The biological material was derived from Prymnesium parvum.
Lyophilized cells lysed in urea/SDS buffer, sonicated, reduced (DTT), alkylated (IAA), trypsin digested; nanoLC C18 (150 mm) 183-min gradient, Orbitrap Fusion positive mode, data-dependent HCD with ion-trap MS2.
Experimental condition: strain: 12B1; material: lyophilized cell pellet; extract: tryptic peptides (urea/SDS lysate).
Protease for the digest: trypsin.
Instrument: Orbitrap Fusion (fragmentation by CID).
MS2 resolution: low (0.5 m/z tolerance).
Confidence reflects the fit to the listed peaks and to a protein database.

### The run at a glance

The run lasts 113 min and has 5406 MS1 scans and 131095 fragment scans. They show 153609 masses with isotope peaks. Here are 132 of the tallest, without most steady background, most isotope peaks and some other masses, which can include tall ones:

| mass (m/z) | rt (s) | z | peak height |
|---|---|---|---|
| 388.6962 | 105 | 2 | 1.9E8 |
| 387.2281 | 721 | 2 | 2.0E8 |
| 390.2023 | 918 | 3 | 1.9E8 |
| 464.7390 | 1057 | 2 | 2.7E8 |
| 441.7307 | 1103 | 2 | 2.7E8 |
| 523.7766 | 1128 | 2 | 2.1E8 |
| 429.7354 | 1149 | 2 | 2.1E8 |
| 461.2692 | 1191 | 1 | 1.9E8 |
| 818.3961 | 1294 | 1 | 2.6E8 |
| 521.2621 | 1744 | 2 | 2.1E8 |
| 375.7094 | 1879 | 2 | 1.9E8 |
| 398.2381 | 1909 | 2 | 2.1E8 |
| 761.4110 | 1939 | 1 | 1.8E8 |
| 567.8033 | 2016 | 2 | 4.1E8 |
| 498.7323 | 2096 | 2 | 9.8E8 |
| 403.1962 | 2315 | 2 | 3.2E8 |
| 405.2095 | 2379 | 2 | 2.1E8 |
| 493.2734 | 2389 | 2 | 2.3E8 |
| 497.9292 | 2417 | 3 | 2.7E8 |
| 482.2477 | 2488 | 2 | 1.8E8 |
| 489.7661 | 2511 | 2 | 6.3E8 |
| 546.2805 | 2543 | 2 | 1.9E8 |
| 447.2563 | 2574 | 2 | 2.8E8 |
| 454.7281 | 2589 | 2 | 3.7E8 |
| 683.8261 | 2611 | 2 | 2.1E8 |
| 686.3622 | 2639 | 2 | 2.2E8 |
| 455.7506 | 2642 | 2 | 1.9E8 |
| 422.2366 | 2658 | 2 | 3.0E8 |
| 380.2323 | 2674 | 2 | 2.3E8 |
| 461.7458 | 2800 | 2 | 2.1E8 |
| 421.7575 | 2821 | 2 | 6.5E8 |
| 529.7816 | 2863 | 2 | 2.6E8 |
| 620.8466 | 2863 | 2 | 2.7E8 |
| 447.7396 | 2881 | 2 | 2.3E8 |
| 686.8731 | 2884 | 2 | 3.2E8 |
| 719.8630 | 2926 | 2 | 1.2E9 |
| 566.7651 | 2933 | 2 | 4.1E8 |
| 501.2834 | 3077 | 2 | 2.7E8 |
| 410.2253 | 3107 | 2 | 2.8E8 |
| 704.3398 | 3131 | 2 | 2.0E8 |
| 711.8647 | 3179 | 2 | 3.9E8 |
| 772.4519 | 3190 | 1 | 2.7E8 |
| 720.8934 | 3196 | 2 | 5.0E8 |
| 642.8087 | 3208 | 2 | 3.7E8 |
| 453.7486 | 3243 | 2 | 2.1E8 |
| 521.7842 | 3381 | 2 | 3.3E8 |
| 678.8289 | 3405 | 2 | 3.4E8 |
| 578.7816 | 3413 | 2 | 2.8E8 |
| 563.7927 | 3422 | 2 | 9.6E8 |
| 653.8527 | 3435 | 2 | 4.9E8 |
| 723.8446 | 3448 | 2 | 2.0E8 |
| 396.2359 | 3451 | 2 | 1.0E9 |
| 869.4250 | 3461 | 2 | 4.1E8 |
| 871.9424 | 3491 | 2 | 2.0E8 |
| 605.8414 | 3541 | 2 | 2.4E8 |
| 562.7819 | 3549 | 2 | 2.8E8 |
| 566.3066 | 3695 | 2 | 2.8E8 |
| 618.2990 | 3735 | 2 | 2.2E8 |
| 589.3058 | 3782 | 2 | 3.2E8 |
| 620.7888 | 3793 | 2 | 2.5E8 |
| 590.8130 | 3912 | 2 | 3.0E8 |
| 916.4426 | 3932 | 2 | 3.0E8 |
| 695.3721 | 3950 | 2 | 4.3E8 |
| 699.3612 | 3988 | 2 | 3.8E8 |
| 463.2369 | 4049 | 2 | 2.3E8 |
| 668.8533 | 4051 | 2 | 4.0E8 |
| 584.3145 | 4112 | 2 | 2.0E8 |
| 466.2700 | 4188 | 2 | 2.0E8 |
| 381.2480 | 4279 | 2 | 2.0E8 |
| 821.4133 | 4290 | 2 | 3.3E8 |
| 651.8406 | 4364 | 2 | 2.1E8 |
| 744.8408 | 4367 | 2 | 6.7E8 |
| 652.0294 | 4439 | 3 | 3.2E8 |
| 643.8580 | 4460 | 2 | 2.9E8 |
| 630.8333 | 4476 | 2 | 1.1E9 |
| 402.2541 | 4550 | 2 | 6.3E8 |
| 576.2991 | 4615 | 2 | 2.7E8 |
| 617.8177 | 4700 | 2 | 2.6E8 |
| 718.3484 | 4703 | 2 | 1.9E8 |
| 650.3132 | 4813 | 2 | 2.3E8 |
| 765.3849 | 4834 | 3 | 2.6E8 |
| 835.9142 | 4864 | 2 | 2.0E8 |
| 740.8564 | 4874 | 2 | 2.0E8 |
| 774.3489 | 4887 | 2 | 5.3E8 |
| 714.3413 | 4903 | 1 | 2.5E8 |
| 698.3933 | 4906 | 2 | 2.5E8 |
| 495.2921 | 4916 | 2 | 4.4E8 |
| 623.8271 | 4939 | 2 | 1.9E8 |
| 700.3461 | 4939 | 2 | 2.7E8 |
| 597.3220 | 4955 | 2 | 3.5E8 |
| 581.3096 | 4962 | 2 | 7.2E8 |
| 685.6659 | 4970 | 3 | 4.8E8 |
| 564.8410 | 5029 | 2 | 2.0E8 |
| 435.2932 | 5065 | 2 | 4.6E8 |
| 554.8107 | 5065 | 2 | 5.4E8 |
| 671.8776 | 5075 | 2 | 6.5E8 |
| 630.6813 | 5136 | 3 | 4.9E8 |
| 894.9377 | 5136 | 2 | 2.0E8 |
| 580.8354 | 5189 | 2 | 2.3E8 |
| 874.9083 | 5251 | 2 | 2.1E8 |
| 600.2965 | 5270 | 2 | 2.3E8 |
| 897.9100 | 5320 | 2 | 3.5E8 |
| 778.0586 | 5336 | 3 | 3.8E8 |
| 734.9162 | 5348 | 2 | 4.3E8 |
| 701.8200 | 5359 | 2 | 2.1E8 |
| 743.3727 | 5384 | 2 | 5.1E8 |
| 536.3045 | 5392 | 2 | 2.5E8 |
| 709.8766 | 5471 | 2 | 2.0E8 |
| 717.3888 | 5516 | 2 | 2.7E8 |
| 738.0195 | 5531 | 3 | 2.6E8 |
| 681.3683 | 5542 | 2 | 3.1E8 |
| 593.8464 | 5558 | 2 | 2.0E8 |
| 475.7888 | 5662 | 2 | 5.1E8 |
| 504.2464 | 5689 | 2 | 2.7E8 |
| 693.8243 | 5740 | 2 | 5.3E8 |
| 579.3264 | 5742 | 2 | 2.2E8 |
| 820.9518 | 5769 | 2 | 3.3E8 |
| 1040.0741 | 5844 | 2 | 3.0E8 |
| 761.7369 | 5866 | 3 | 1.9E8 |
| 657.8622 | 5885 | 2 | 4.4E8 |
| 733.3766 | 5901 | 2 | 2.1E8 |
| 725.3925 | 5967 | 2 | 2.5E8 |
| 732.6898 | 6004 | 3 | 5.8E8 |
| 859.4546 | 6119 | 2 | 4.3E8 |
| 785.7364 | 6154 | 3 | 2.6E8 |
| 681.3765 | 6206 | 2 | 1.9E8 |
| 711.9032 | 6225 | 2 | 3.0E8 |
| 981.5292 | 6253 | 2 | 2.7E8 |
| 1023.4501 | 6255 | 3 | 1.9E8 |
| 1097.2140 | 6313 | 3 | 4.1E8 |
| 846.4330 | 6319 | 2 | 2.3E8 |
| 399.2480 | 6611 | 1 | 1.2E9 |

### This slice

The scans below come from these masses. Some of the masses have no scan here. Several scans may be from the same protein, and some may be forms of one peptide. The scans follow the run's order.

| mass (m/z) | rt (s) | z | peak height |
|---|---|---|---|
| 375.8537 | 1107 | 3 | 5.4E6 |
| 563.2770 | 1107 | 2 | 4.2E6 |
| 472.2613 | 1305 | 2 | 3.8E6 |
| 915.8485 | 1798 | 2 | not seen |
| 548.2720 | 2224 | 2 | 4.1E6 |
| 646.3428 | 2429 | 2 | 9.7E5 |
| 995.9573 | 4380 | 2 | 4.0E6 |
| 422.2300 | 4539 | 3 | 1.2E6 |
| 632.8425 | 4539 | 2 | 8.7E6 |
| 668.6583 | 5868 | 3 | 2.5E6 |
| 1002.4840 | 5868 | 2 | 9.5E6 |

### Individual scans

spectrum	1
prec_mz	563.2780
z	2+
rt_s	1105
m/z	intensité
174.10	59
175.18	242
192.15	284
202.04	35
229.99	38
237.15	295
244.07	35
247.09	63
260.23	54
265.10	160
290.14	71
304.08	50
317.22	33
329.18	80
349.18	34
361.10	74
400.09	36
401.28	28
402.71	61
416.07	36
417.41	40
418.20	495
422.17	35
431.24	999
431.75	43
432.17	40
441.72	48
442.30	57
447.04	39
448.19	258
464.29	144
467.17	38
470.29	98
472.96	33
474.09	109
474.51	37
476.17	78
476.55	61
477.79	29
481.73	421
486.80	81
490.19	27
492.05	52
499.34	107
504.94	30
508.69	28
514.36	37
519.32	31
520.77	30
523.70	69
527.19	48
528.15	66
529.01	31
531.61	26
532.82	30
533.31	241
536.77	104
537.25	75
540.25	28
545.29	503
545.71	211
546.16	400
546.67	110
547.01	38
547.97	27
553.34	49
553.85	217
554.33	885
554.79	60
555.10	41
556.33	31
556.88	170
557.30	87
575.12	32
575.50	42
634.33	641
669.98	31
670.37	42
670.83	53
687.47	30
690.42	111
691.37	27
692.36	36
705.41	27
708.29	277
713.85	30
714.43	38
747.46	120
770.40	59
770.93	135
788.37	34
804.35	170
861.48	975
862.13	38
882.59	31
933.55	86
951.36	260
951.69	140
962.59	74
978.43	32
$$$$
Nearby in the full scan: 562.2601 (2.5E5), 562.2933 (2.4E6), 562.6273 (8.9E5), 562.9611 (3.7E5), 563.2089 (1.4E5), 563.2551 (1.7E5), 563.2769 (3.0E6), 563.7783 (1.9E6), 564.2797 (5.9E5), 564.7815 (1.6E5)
Ranked matches:
1. YTGGLTDKDR (0.99)
Ion assignments: 175.18 y1, 290.14 y2, 418.20 y3, 533.31 y4, 634.33 y5, 747.46 y6, 804.35 y7, 861.48 y8, 431.24 y8++, 962.59 y9, 481.73 y9++, 265.10 b2, 708.29 b7, 951.36 b9, 247.09 b2-H2O, 304.08 b3-H2O, 361.10 b4-H2O, 690.42 b7-H2O, 237.15 a2, 464.29 a5, 554.33 precursor-H2O++, 691.37 b7-H2O isotope

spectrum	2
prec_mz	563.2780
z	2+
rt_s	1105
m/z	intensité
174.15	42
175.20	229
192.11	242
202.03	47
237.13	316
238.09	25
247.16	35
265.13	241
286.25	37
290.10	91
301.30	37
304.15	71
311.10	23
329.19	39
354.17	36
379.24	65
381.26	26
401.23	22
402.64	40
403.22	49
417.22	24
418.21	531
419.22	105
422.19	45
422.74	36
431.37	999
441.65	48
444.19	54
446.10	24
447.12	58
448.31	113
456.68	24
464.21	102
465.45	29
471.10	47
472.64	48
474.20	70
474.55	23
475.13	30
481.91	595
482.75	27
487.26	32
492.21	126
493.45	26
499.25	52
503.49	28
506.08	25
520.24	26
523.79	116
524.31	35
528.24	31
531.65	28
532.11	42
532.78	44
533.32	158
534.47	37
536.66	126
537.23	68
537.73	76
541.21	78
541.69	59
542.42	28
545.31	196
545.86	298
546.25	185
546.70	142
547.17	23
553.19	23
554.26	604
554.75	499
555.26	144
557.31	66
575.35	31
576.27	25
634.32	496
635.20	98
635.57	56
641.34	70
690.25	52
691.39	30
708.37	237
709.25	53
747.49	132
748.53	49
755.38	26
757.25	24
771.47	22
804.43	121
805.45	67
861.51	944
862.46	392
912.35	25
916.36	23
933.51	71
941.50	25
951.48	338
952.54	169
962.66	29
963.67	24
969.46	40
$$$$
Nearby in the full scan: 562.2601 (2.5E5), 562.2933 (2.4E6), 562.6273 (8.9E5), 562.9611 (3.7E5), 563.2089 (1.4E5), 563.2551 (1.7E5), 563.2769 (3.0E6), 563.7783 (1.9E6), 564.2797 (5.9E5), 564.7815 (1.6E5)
Same precursor as scan 1 and at about the same time. Shared peaks include scan 1's y3, y4, y5, y6, y7, y8, y8++ and y9++.
Ranked matches:
1. YTGGLTDKDR (0.99)
Ion assignments: 175.20 y1, 290.10 y2, 418.21 y3, 533.32 y4, 634.32 y5, 747.49 y6, 804.43 y7, 861.51 y8, 431.37 y8++, 481.91 y9++, 265.13 b2, 379.24 b4, 492.21 b5, 708.37 b7, 951.48 b9, 401.23 y3-NH3, 247.16 b2-H2O, 304.15 b3-H2O, 575.35 b6-H2O, 933.51 b9-H2O, 237.13 a2, 554.26 precursor-H2O++, 419.22 y3 isotope, 534.47 y4 isotope, 635.20 y5 isotope, 709.25 b7 isotope, 748.53 y6 isotope, 805.45 y7 isotope, 862.46 y8 isotope, 952.54 b9 isotope

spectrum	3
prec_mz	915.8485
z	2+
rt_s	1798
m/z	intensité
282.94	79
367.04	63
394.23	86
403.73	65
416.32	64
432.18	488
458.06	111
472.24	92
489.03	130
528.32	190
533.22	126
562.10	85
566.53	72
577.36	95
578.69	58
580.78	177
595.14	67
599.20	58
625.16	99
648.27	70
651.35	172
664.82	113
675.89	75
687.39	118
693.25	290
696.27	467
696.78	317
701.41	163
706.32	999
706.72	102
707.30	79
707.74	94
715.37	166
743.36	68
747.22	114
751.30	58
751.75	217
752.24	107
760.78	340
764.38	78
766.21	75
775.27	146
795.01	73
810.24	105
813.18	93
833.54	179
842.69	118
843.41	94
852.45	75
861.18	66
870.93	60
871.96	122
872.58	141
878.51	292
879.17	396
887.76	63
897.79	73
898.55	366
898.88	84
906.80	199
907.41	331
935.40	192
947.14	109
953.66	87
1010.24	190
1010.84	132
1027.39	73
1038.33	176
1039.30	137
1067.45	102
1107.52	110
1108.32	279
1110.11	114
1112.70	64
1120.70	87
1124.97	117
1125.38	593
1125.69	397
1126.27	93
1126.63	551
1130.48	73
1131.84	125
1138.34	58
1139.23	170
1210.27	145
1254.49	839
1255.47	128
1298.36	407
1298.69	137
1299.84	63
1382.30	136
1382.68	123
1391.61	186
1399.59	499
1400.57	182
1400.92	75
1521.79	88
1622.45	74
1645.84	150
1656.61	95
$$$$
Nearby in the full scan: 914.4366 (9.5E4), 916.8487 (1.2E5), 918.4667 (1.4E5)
Ranked matches:
1. FYEHESC(cam)GQC(cam)TPC(cam)R (0.99)
Ion assignments: 432.18 y3, 533.22 y4, 693.25 y5, 878.51 y7, 1038.33 y8, 1125.38 y9, 1254.49 y10, 1391.61 y11, 696.27 y11++, 760.78 y12++, 842.69 y13++, 577.36 b4, 706.32 b5, 1010.24 b8, 1138.34 b9, 1298.36 b10, 1399.59 b11, 1656.61 b13, 1107.52 y9-H2O, 1108.32 y9-NH3, 775.27 b6-H2O, 935.40 b7-H2O, 906.80 precursor-H2O++, 1039.30 y8 isotope, 1255.47 y10 isotope, 1400.57 b11 isotope

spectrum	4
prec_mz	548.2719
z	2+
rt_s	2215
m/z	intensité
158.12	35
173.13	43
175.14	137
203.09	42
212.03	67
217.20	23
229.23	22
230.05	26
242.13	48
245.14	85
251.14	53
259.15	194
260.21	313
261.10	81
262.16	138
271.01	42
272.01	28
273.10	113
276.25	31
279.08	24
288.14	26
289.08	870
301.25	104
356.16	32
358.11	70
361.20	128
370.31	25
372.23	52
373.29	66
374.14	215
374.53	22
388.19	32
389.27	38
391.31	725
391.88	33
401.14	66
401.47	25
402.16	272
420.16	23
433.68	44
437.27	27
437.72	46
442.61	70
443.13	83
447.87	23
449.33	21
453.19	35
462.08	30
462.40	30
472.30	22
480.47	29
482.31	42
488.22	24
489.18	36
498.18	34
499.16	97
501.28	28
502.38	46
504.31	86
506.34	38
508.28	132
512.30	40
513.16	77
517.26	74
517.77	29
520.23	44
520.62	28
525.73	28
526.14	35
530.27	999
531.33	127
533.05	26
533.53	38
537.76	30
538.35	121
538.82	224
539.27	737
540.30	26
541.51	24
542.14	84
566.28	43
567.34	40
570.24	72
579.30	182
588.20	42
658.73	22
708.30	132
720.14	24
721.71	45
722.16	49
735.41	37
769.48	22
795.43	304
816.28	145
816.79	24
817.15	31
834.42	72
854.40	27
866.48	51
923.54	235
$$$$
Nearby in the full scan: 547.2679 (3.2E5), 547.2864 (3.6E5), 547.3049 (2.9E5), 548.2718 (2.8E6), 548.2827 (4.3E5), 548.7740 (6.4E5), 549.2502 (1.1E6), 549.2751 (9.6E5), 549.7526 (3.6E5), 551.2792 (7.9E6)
Ranked matches:
1. ATGASEAFVSR (0.99)
Ion assignments: 175.14 y1, 262.16 y2, 361.20 y3, 508.28 y4, 579.30 y5, 708.30 y6, 795.43 y7, 866.48 y8, 923.54 y9, 173.13 b2, 230.05 b3, 301.25 b4, 388.19 b5, 517.26 b6, 588.20 b7, 735.41 b8, 834.42 b9, 158.12 y1-NH3, 245.14 y2-NH3, 212.03 b3-H2O, 499.16 b6-H2O, 570.24 b7-H2O, 273.10 a4, 539.27 precursor-H2O++

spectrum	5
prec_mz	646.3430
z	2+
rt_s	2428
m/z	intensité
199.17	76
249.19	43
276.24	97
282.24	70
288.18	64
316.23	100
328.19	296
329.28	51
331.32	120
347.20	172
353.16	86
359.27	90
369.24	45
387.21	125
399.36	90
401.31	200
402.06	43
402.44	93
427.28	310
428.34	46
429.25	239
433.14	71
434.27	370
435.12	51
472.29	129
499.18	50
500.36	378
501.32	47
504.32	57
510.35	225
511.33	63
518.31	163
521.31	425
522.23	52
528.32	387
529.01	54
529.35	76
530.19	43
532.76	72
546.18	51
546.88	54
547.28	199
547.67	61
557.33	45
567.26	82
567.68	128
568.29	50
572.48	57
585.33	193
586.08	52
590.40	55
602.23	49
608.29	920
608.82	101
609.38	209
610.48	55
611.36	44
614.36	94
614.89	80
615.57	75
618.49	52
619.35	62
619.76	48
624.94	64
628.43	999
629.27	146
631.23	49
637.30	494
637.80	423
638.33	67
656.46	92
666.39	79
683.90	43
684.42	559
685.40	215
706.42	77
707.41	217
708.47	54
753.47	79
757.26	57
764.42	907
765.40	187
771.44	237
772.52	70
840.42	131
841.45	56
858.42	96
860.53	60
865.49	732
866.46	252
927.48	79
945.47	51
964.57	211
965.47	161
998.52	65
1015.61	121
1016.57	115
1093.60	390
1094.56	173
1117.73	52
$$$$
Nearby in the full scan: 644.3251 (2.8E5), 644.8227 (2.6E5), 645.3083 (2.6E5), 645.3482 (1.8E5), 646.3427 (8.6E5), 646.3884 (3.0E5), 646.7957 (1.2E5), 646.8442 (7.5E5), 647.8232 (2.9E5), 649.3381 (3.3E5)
Ranked matches:
1. VVEVTGVSSSATR (0.99)
Ion assignments: 276.24 y2, 347.20 y3, 434.27 y4, 521.31 y5, 608.29 y6, 707.41 y7, 764.42 y8, 865.49 y9, 964.57 y10, 1093.60 y11, 547.28 y11++, 199.17 b2, 328.19 b3, 427.28 b4, 528.32 b5, 585.33 b6, 684.42 b7, 771.44 b8, 858.42 b9, 945.47 b10, 1117.73 b12, 504.32 y5-NH3, 590.40 y6-H2O, 510.35 b5-H2O, 567.26 b6-H2O, 666.39 b7-H2O, 753.47 b8-H2O, 840.42 b9-H2O, 927.48 b10-H2O, 998.52 b11-H2O, 399.36 a4, 500.36 a5, 557.33 a6, 656.46 a7, 637.30 precursor-H2O++, 428.34 b4 isotope, 435.12 y4 isotope, 522.23 y5 isotope, 685.40 b7 isotope, 708.47 y7 isotope, 765.40 y8 isotope, 772.52 b8 isotope, 841.45 b9-H2O isotope, 866.46 y9 isotope, 965.47 y10 isotope, 1094.56 y11 isotope

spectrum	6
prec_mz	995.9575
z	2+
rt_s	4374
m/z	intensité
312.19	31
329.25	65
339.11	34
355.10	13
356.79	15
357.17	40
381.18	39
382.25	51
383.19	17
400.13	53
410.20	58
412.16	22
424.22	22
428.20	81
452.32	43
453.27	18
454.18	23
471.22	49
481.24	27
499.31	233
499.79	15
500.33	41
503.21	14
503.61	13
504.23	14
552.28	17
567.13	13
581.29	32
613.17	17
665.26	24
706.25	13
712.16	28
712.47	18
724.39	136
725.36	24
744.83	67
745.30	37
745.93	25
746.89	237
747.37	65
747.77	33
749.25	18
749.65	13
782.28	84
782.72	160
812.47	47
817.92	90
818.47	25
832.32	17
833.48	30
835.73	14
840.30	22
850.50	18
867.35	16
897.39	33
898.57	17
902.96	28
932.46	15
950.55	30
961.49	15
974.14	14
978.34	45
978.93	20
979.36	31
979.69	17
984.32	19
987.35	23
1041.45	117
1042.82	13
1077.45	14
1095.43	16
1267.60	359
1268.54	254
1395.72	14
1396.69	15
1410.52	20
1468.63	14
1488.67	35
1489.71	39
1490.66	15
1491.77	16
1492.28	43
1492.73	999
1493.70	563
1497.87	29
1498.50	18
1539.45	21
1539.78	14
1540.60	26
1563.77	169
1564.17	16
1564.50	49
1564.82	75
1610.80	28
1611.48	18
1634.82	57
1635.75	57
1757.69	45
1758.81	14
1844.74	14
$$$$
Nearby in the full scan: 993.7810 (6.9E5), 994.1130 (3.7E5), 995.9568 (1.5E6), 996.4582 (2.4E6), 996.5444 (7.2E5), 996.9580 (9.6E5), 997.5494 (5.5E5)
Ranked matches:
1. ADAVAAPQPEGSGGAMEAFSK (0.99)
Ion assignments: 381.18 y3, 452.32 y4, 581.29 y5, 840.30 y8, 897.39 y9, 1041.45 y11, 1267.60 y13, 1492.73 y15, 746.89 y15++, 1563.77 y16, 782.72 y16++, 1634.82 y17, 817.92 y17++, 902.96 y19++, 357.17 b4, 428.20 b5, 499.31 b6, 724.39 b8, 950.55 b10, 1610.80 b18, 1757.69 b19, 339.11 b4-H2O, 410.20 b5-H2O, 481.24 b6-H2O, 329.25 a4, 471.22 a6, 725.36 b8 isotope, 898.57 y9 isotope, 1268.54 y13 isotope, 1493.70 y15 isotope, 1635.75 y17 isotope, 1758.81 b19 isotope

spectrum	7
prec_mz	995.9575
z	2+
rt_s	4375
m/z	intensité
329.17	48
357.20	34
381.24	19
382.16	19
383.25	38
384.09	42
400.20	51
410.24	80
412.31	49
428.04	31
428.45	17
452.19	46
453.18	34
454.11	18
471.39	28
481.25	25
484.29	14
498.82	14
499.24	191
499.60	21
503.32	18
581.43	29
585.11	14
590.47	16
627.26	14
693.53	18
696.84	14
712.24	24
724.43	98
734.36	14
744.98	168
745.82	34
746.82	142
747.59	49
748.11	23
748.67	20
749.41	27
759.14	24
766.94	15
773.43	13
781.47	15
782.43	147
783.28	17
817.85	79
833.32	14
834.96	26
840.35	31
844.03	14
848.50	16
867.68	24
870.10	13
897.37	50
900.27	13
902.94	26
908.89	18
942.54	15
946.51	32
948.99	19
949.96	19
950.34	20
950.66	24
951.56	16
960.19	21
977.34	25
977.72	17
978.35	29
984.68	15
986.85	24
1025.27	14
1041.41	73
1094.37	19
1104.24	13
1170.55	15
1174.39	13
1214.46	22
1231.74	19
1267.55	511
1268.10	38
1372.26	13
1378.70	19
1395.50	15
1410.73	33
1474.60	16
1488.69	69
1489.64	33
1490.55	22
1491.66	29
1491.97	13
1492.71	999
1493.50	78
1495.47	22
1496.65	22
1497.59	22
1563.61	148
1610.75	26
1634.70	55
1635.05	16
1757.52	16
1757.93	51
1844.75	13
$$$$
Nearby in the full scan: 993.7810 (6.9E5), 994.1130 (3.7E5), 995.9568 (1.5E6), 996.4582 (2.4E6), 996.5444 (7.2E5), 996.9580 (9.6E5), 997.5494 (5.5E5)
Same precursor as scan 6 and at about the same time. Shared peaks include that scan's y13, y15, y15++, y16, y16++, y17, y17++ and y19++.
Ranked matches:
1. ADAVAAPQPEGSGGAMEAFSK (0.99)
Ion assignments: 452.19 y4, 712.24 y6, 840.35 y8, 897.37 y9, 1041.41 y11, 1267.55 y13, 1492.71 y15, 746.82 y15++, 1563.61 y16, 782.43 y16++, 1634.70 y17, 817.85 y17++, 902.94 y19++, 357.20 b4, 499.24 b6, 724.43 b8, 1410.73 b16, 1610.75 b18, 1844.75 b20, 410.24 b5-H2O, 481.25 b6-H2O, 329.17 a4, 400.20 a5, 986.85 precursor-H2O++

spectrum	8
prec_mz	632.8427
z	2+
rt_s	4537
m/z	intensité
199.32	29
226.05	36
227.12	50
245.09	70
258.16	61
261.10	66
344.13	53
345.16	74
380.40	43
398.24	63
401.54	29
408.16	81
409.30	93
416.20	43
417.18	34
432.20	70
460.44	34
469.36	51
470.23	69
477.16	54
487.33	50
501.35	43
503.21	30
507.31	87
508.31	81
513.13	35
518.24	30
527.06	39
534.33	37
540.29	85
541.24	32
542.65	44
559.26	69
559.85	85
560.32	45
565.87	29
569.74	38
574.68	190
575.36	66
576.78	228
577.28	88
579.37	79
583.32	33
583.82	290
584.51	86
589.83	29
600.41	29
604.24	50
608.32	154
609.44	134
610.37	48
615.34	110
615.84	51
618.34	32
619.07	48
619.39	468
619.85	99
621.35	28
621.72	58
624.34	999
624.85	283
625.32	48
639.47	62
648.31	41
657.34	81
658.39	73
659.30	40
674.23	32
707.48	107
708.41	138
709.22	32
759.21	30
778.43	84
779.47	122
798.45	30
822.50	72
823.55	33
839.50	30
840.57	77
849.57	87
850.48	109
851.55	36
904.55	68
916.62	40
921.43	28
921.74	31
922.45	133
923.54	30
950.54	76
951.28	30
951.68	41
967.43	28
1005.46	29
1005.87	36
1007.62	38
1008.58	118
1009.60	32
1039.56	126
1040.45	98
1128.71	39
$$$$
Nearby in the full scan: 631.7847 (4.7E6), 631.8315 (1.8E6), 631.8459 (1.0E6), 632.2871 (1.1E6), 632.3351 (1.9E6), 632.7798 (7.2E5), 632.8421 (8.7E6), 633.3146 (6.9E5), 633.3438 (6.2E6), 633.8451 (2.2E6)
Ranked matches:
1. SGLGTAAVTVFNK (0.99)
Ion assignments: 261.10 y2, 408.16 y3, 507.31 y4, 608.32 y5, 707.48 y6, 778.43 y7, 849.57 y8, 950.54 y9, 1007.62 y10, 258.16 b3, 416.20 b5, 487.33 b6, 657.34 b8, 398.24 b5-H2O, 469.36 b6-H2O, 540.29 b7-H2O, 639.47 b8-H2O, 839.50 b10-H2O, 624.34 precursor-H2O++, 541.24 b7-H2O isotope

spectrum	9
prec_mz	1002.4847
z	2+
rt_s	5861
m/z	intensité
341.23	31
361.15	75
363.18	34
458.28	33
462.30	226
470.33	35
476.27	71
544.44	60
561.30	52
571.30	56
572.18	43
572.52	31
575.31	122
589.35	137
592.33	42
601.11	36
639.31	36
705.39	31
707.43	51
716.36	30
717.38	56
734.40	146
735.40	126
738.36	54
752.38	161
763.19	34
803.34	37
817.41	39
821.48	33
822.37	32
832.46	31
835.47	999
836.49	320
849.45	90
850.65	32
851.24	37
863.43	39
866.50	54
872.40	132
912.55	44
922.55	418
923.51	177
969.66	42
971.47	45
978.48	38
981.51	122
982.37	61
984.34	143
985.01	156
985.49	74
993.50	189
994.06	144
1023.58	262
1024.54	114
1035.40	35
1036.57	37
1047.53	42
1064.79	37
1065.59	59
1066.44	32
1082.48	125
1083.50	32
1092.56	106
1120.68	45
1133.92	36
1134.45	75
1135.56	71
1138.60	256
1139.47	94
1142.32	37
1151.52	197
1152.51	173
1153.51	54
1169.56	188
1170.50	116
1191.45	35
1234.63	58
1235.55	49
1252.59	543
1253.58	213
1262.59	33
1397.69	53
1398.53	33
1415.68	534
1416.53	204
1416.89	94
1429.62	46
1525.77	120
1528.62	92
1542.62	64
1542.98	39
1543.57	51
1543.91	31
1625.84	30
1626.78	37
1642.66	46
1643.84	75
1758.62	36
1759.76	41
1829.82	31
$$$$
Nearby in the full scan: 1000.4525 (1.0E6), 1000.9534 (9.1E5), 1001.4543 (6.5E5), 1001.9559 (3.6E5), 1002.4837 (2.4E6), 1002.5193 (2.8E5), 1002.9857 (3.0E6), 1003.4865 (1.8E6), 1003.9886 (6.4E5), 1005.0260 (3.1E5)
Ranked matches:
1. IFTNLYNDTSPYLTDAR (0.99)
Ion assignments: 361.15 y3, 462.30 y4, 575.31 y5, 738.36 y6, 835.47 y7, 922.55 y8, 1023.58 y9, 1138.60 y10, 1252.59 y11, 1415.68 y12, 1528.62 y13, 872.40 y15++, 476.27 b4, 589.35 b5, 752.38 b6, 866.50 b7, 981.51 b8, 1082.48 b9, 1169.56 b10, 1429.62 b12, 1643.84 b14, 1829.82 b16, 817.41 y7-H2O, 1234.63 y11-H2O, 1397.69 y12-H2O, 458.28 b4-H2O, 571.30 b5-H2O, 734.40 b6-H2O, 849.45 b7-NH3, 1065.59 b9-NH3, 1151.52 b10-H2O, 1525.77 b13-NH3, 1626.78 b14-NH3, 993.50 precursor-H2O++, 836.49 y7 isotope, 850.65 b7-NH3 isotope, 923.51 y8 isotope, 982.37 b8 isotope, 1024.54 y9 isotope, 1066.44 b9-NH3 isotope, 1083.50 b9 isotope, 1139.47 y10 isotope, 1170.50 b10 isotope, 1253.58 y11 isotope, 1398.53 y12-H2O isotope, 1416.53 y12 isotope

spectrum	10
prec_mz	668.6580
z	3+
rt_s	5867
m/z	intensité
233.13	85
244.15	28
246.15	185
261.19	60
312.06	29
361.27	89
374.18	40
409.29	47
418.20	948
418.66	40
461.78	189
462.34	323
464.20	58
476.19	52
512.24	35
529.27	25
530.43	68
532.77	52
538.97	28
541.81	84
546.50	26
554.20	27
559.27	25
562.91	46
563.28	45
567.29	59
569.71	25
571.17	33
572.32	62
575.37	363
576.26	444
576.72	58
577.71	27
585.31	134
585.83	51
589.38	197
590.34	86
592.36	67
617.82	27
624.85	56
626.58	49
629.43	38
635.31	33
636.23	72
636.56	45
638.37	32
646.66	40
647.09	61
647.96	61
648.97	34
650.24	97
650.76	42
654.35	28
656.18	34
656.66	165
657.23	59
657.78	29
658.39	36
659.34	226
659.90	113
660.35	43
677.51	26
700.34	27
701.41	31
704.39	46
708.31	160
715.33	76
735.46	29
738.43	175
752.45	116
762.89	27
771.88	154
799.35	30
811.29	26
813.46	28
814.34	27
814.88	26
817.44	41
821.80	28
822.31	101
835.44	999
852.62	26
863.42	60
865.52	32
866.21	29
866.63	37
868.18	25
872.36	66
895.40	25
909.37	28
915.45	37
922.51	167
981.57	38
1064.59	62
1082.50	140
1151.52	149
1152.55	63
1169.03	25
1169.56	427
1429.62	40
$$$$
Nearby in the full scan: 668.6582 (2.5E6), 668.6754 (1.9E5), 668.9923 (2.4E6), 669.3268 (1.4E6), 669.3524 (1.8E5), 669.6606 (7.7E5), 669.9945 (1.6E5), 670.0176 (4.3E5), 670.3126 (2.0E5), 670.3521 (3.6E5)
The same neutral mass as scan 9, in a different charge state and at about the same time. Shared peaks include that scan's b10, b12, y3, y4, y5, y6, y7 and y8.
Ranked matches:
1. IFTNLYNDTSPYLTDAR (0.99)
Ion assignments: 246.15 y2, 361.27 y3, 462.34 y4, 575.37 y5, 738.43 y6, 835.44 y7, 418.20 y7++, 922.51 y8, 461.78 y8++, 708.31 y12++, 261.19 b2, 476.19 b4, 589.38 b5, 752.45 b6, 866.63 b7, 981.57 b8, 1082.50 b9, 541.81 b9++, 1169.56 b10, 585.31 b10++, 1429.62 b12, 771.88 b13++, 915.45 b16++, 817.44 y7-H2O, 572.32 b5-NH3, 735.46 b6-NH3, 1064.59 b9-H2O, 1151.52 b10-H2O, 576.26 b10-H2O++, 233.13 a2, 822.31 b14++ or y14++, 590.34 b5 isotope

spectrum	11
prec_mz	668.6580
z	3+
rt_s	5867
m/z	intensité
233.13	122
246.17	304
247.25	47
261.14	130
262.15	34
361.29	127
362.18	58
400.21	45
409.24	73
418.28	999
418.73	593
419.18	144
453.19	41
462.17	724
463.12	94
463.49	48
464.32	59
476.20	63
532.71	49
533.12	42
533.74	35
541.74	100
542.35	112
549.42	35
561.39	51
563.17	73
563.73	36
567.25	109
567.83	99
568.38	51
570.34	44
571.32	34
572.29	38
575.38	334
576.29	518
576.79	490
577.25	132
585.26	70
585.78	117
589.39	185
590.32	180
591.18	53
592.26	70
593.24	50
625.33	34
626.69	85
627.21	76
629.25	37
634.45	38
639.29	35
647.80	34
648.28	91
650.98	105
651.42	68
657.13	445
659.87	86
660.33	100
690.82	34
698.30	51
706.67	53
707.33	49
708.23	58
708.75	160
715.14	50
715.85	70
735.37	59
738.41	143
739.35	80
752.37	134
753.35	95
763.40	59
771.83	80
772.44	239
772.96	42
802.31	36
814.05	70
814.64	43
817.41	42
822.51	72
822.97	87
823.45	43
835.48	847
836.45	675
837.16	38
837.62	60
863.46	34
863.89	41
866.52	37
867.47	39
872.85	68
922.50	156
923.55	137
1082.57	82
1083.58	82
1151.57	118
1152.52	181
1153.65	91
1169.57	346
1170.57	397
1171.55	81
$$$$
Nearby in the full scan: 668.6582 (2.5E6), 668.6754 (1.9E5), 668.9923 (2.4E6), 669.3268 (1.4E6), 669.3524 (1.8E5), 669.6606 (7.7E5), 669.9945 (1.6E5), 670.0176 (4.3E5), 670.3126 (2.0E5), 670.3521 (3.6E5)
The same precursor as scan 10 and at about the same time. The peaks in common include that scan's y3, y4, y5, y6, y7, y7++, y8 and y12++.
Ranked matches:
1. IFTNLYNDTSPYLTDAR (0.99)
Ion assignments: 246.17 y2, 361.29 y3, 462.17 y4, 575.38 y5, 738.41 y6, 835.48 y7, 418.28 y7++, 922.50 y8, 626.69 y11++, 708.75 y12++, 261.14 b2, 476.20 b4, 589.39 b5, 752.37 b6, 866.52 b7, 1082.57 b9, 541.74 b9++, 1169.57 b10, 817.41 y7-H2O, 735.37 b6-NH3, 1151.57 b10-H2O, 1152.52 b10-NH3, 576.29 b10-H2O++, 233.13 a2, 463.12 y4 isotope, 739.35 y6 isotope, 1153.65 b10-NH3 isotope

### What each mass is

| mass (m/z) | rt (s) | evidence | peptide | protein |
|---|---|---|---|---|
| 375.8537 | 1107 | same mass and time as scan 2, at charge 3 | YTGGLTDKDR | NADH dehydrogenase [ubiquinone] flavoprotein 1, mitochondrial (A0AB34IT19) |
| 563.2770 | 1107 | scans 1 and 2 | YTGGLTDKDR | NADH dehydrogenase [ubiquinone] flavoprotein 1, mitochondrial (A0AB34IT19) |
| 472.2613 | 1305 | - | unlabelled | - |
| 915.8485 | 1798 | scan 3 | FYEHESC(cam)GQC(cam)TPC(cam)R | NADH dehydrogenase [ubiquinone] flavoprotein 1, mitochondrial (A0AB34IT19) |
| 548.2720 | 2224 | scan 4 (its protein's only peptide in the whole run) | ATGASEAFVSR | CUE domain-containing protein (A0AB34J290) (rests on one peptide) |
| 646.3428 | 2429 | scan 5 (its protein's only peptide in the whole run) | VVEVTGVSSSATR | RRM domain-containing protein (A0AB34IGX7) (rests on one peptide) |
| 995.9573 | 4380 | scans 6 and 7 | ADAVAAPQPEGSGGAMEAFSK | Uncharacterized protein (A0AB34IIF5) |
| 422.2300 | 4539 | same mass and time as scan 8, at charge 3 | SGLGTAAVTVFNK | NADH dehydrogenase [ubiquinone] flavoprotein 1, mitochondrial (A0AB34IT19) |
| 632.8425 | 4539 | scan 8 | SGLGTAAVTVFNK | NADH dehydrogenase [ubiquinone] flavoprotein 1, mitochondrial (A0AB34IT19) |
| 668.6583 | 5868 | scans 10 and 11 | IFTNLYNDTSPYLTDAR | NADH dehydrogenase [ubiquinone] flavoprotein 1, mitochondrial (A0AB34IT19) |
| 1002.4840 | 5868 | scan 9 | IFTNLYNDTSPYLTDAR | NADH dehydrogenase [ubiquinone] flavoprotein 1, mitochondrial (A0AB34IT19) |

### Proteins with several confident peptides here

- Scans 1, 2, 3, 8, 9, 10 and 11: 4 peptides of NADH dehydrogenase [ubiquinone] flavoprotein 1, mitochondrial (AB1Y20_008439, A0AB34IT19). These scans cover residues 29-55, 345-357 and 371-384 of its 458 residues.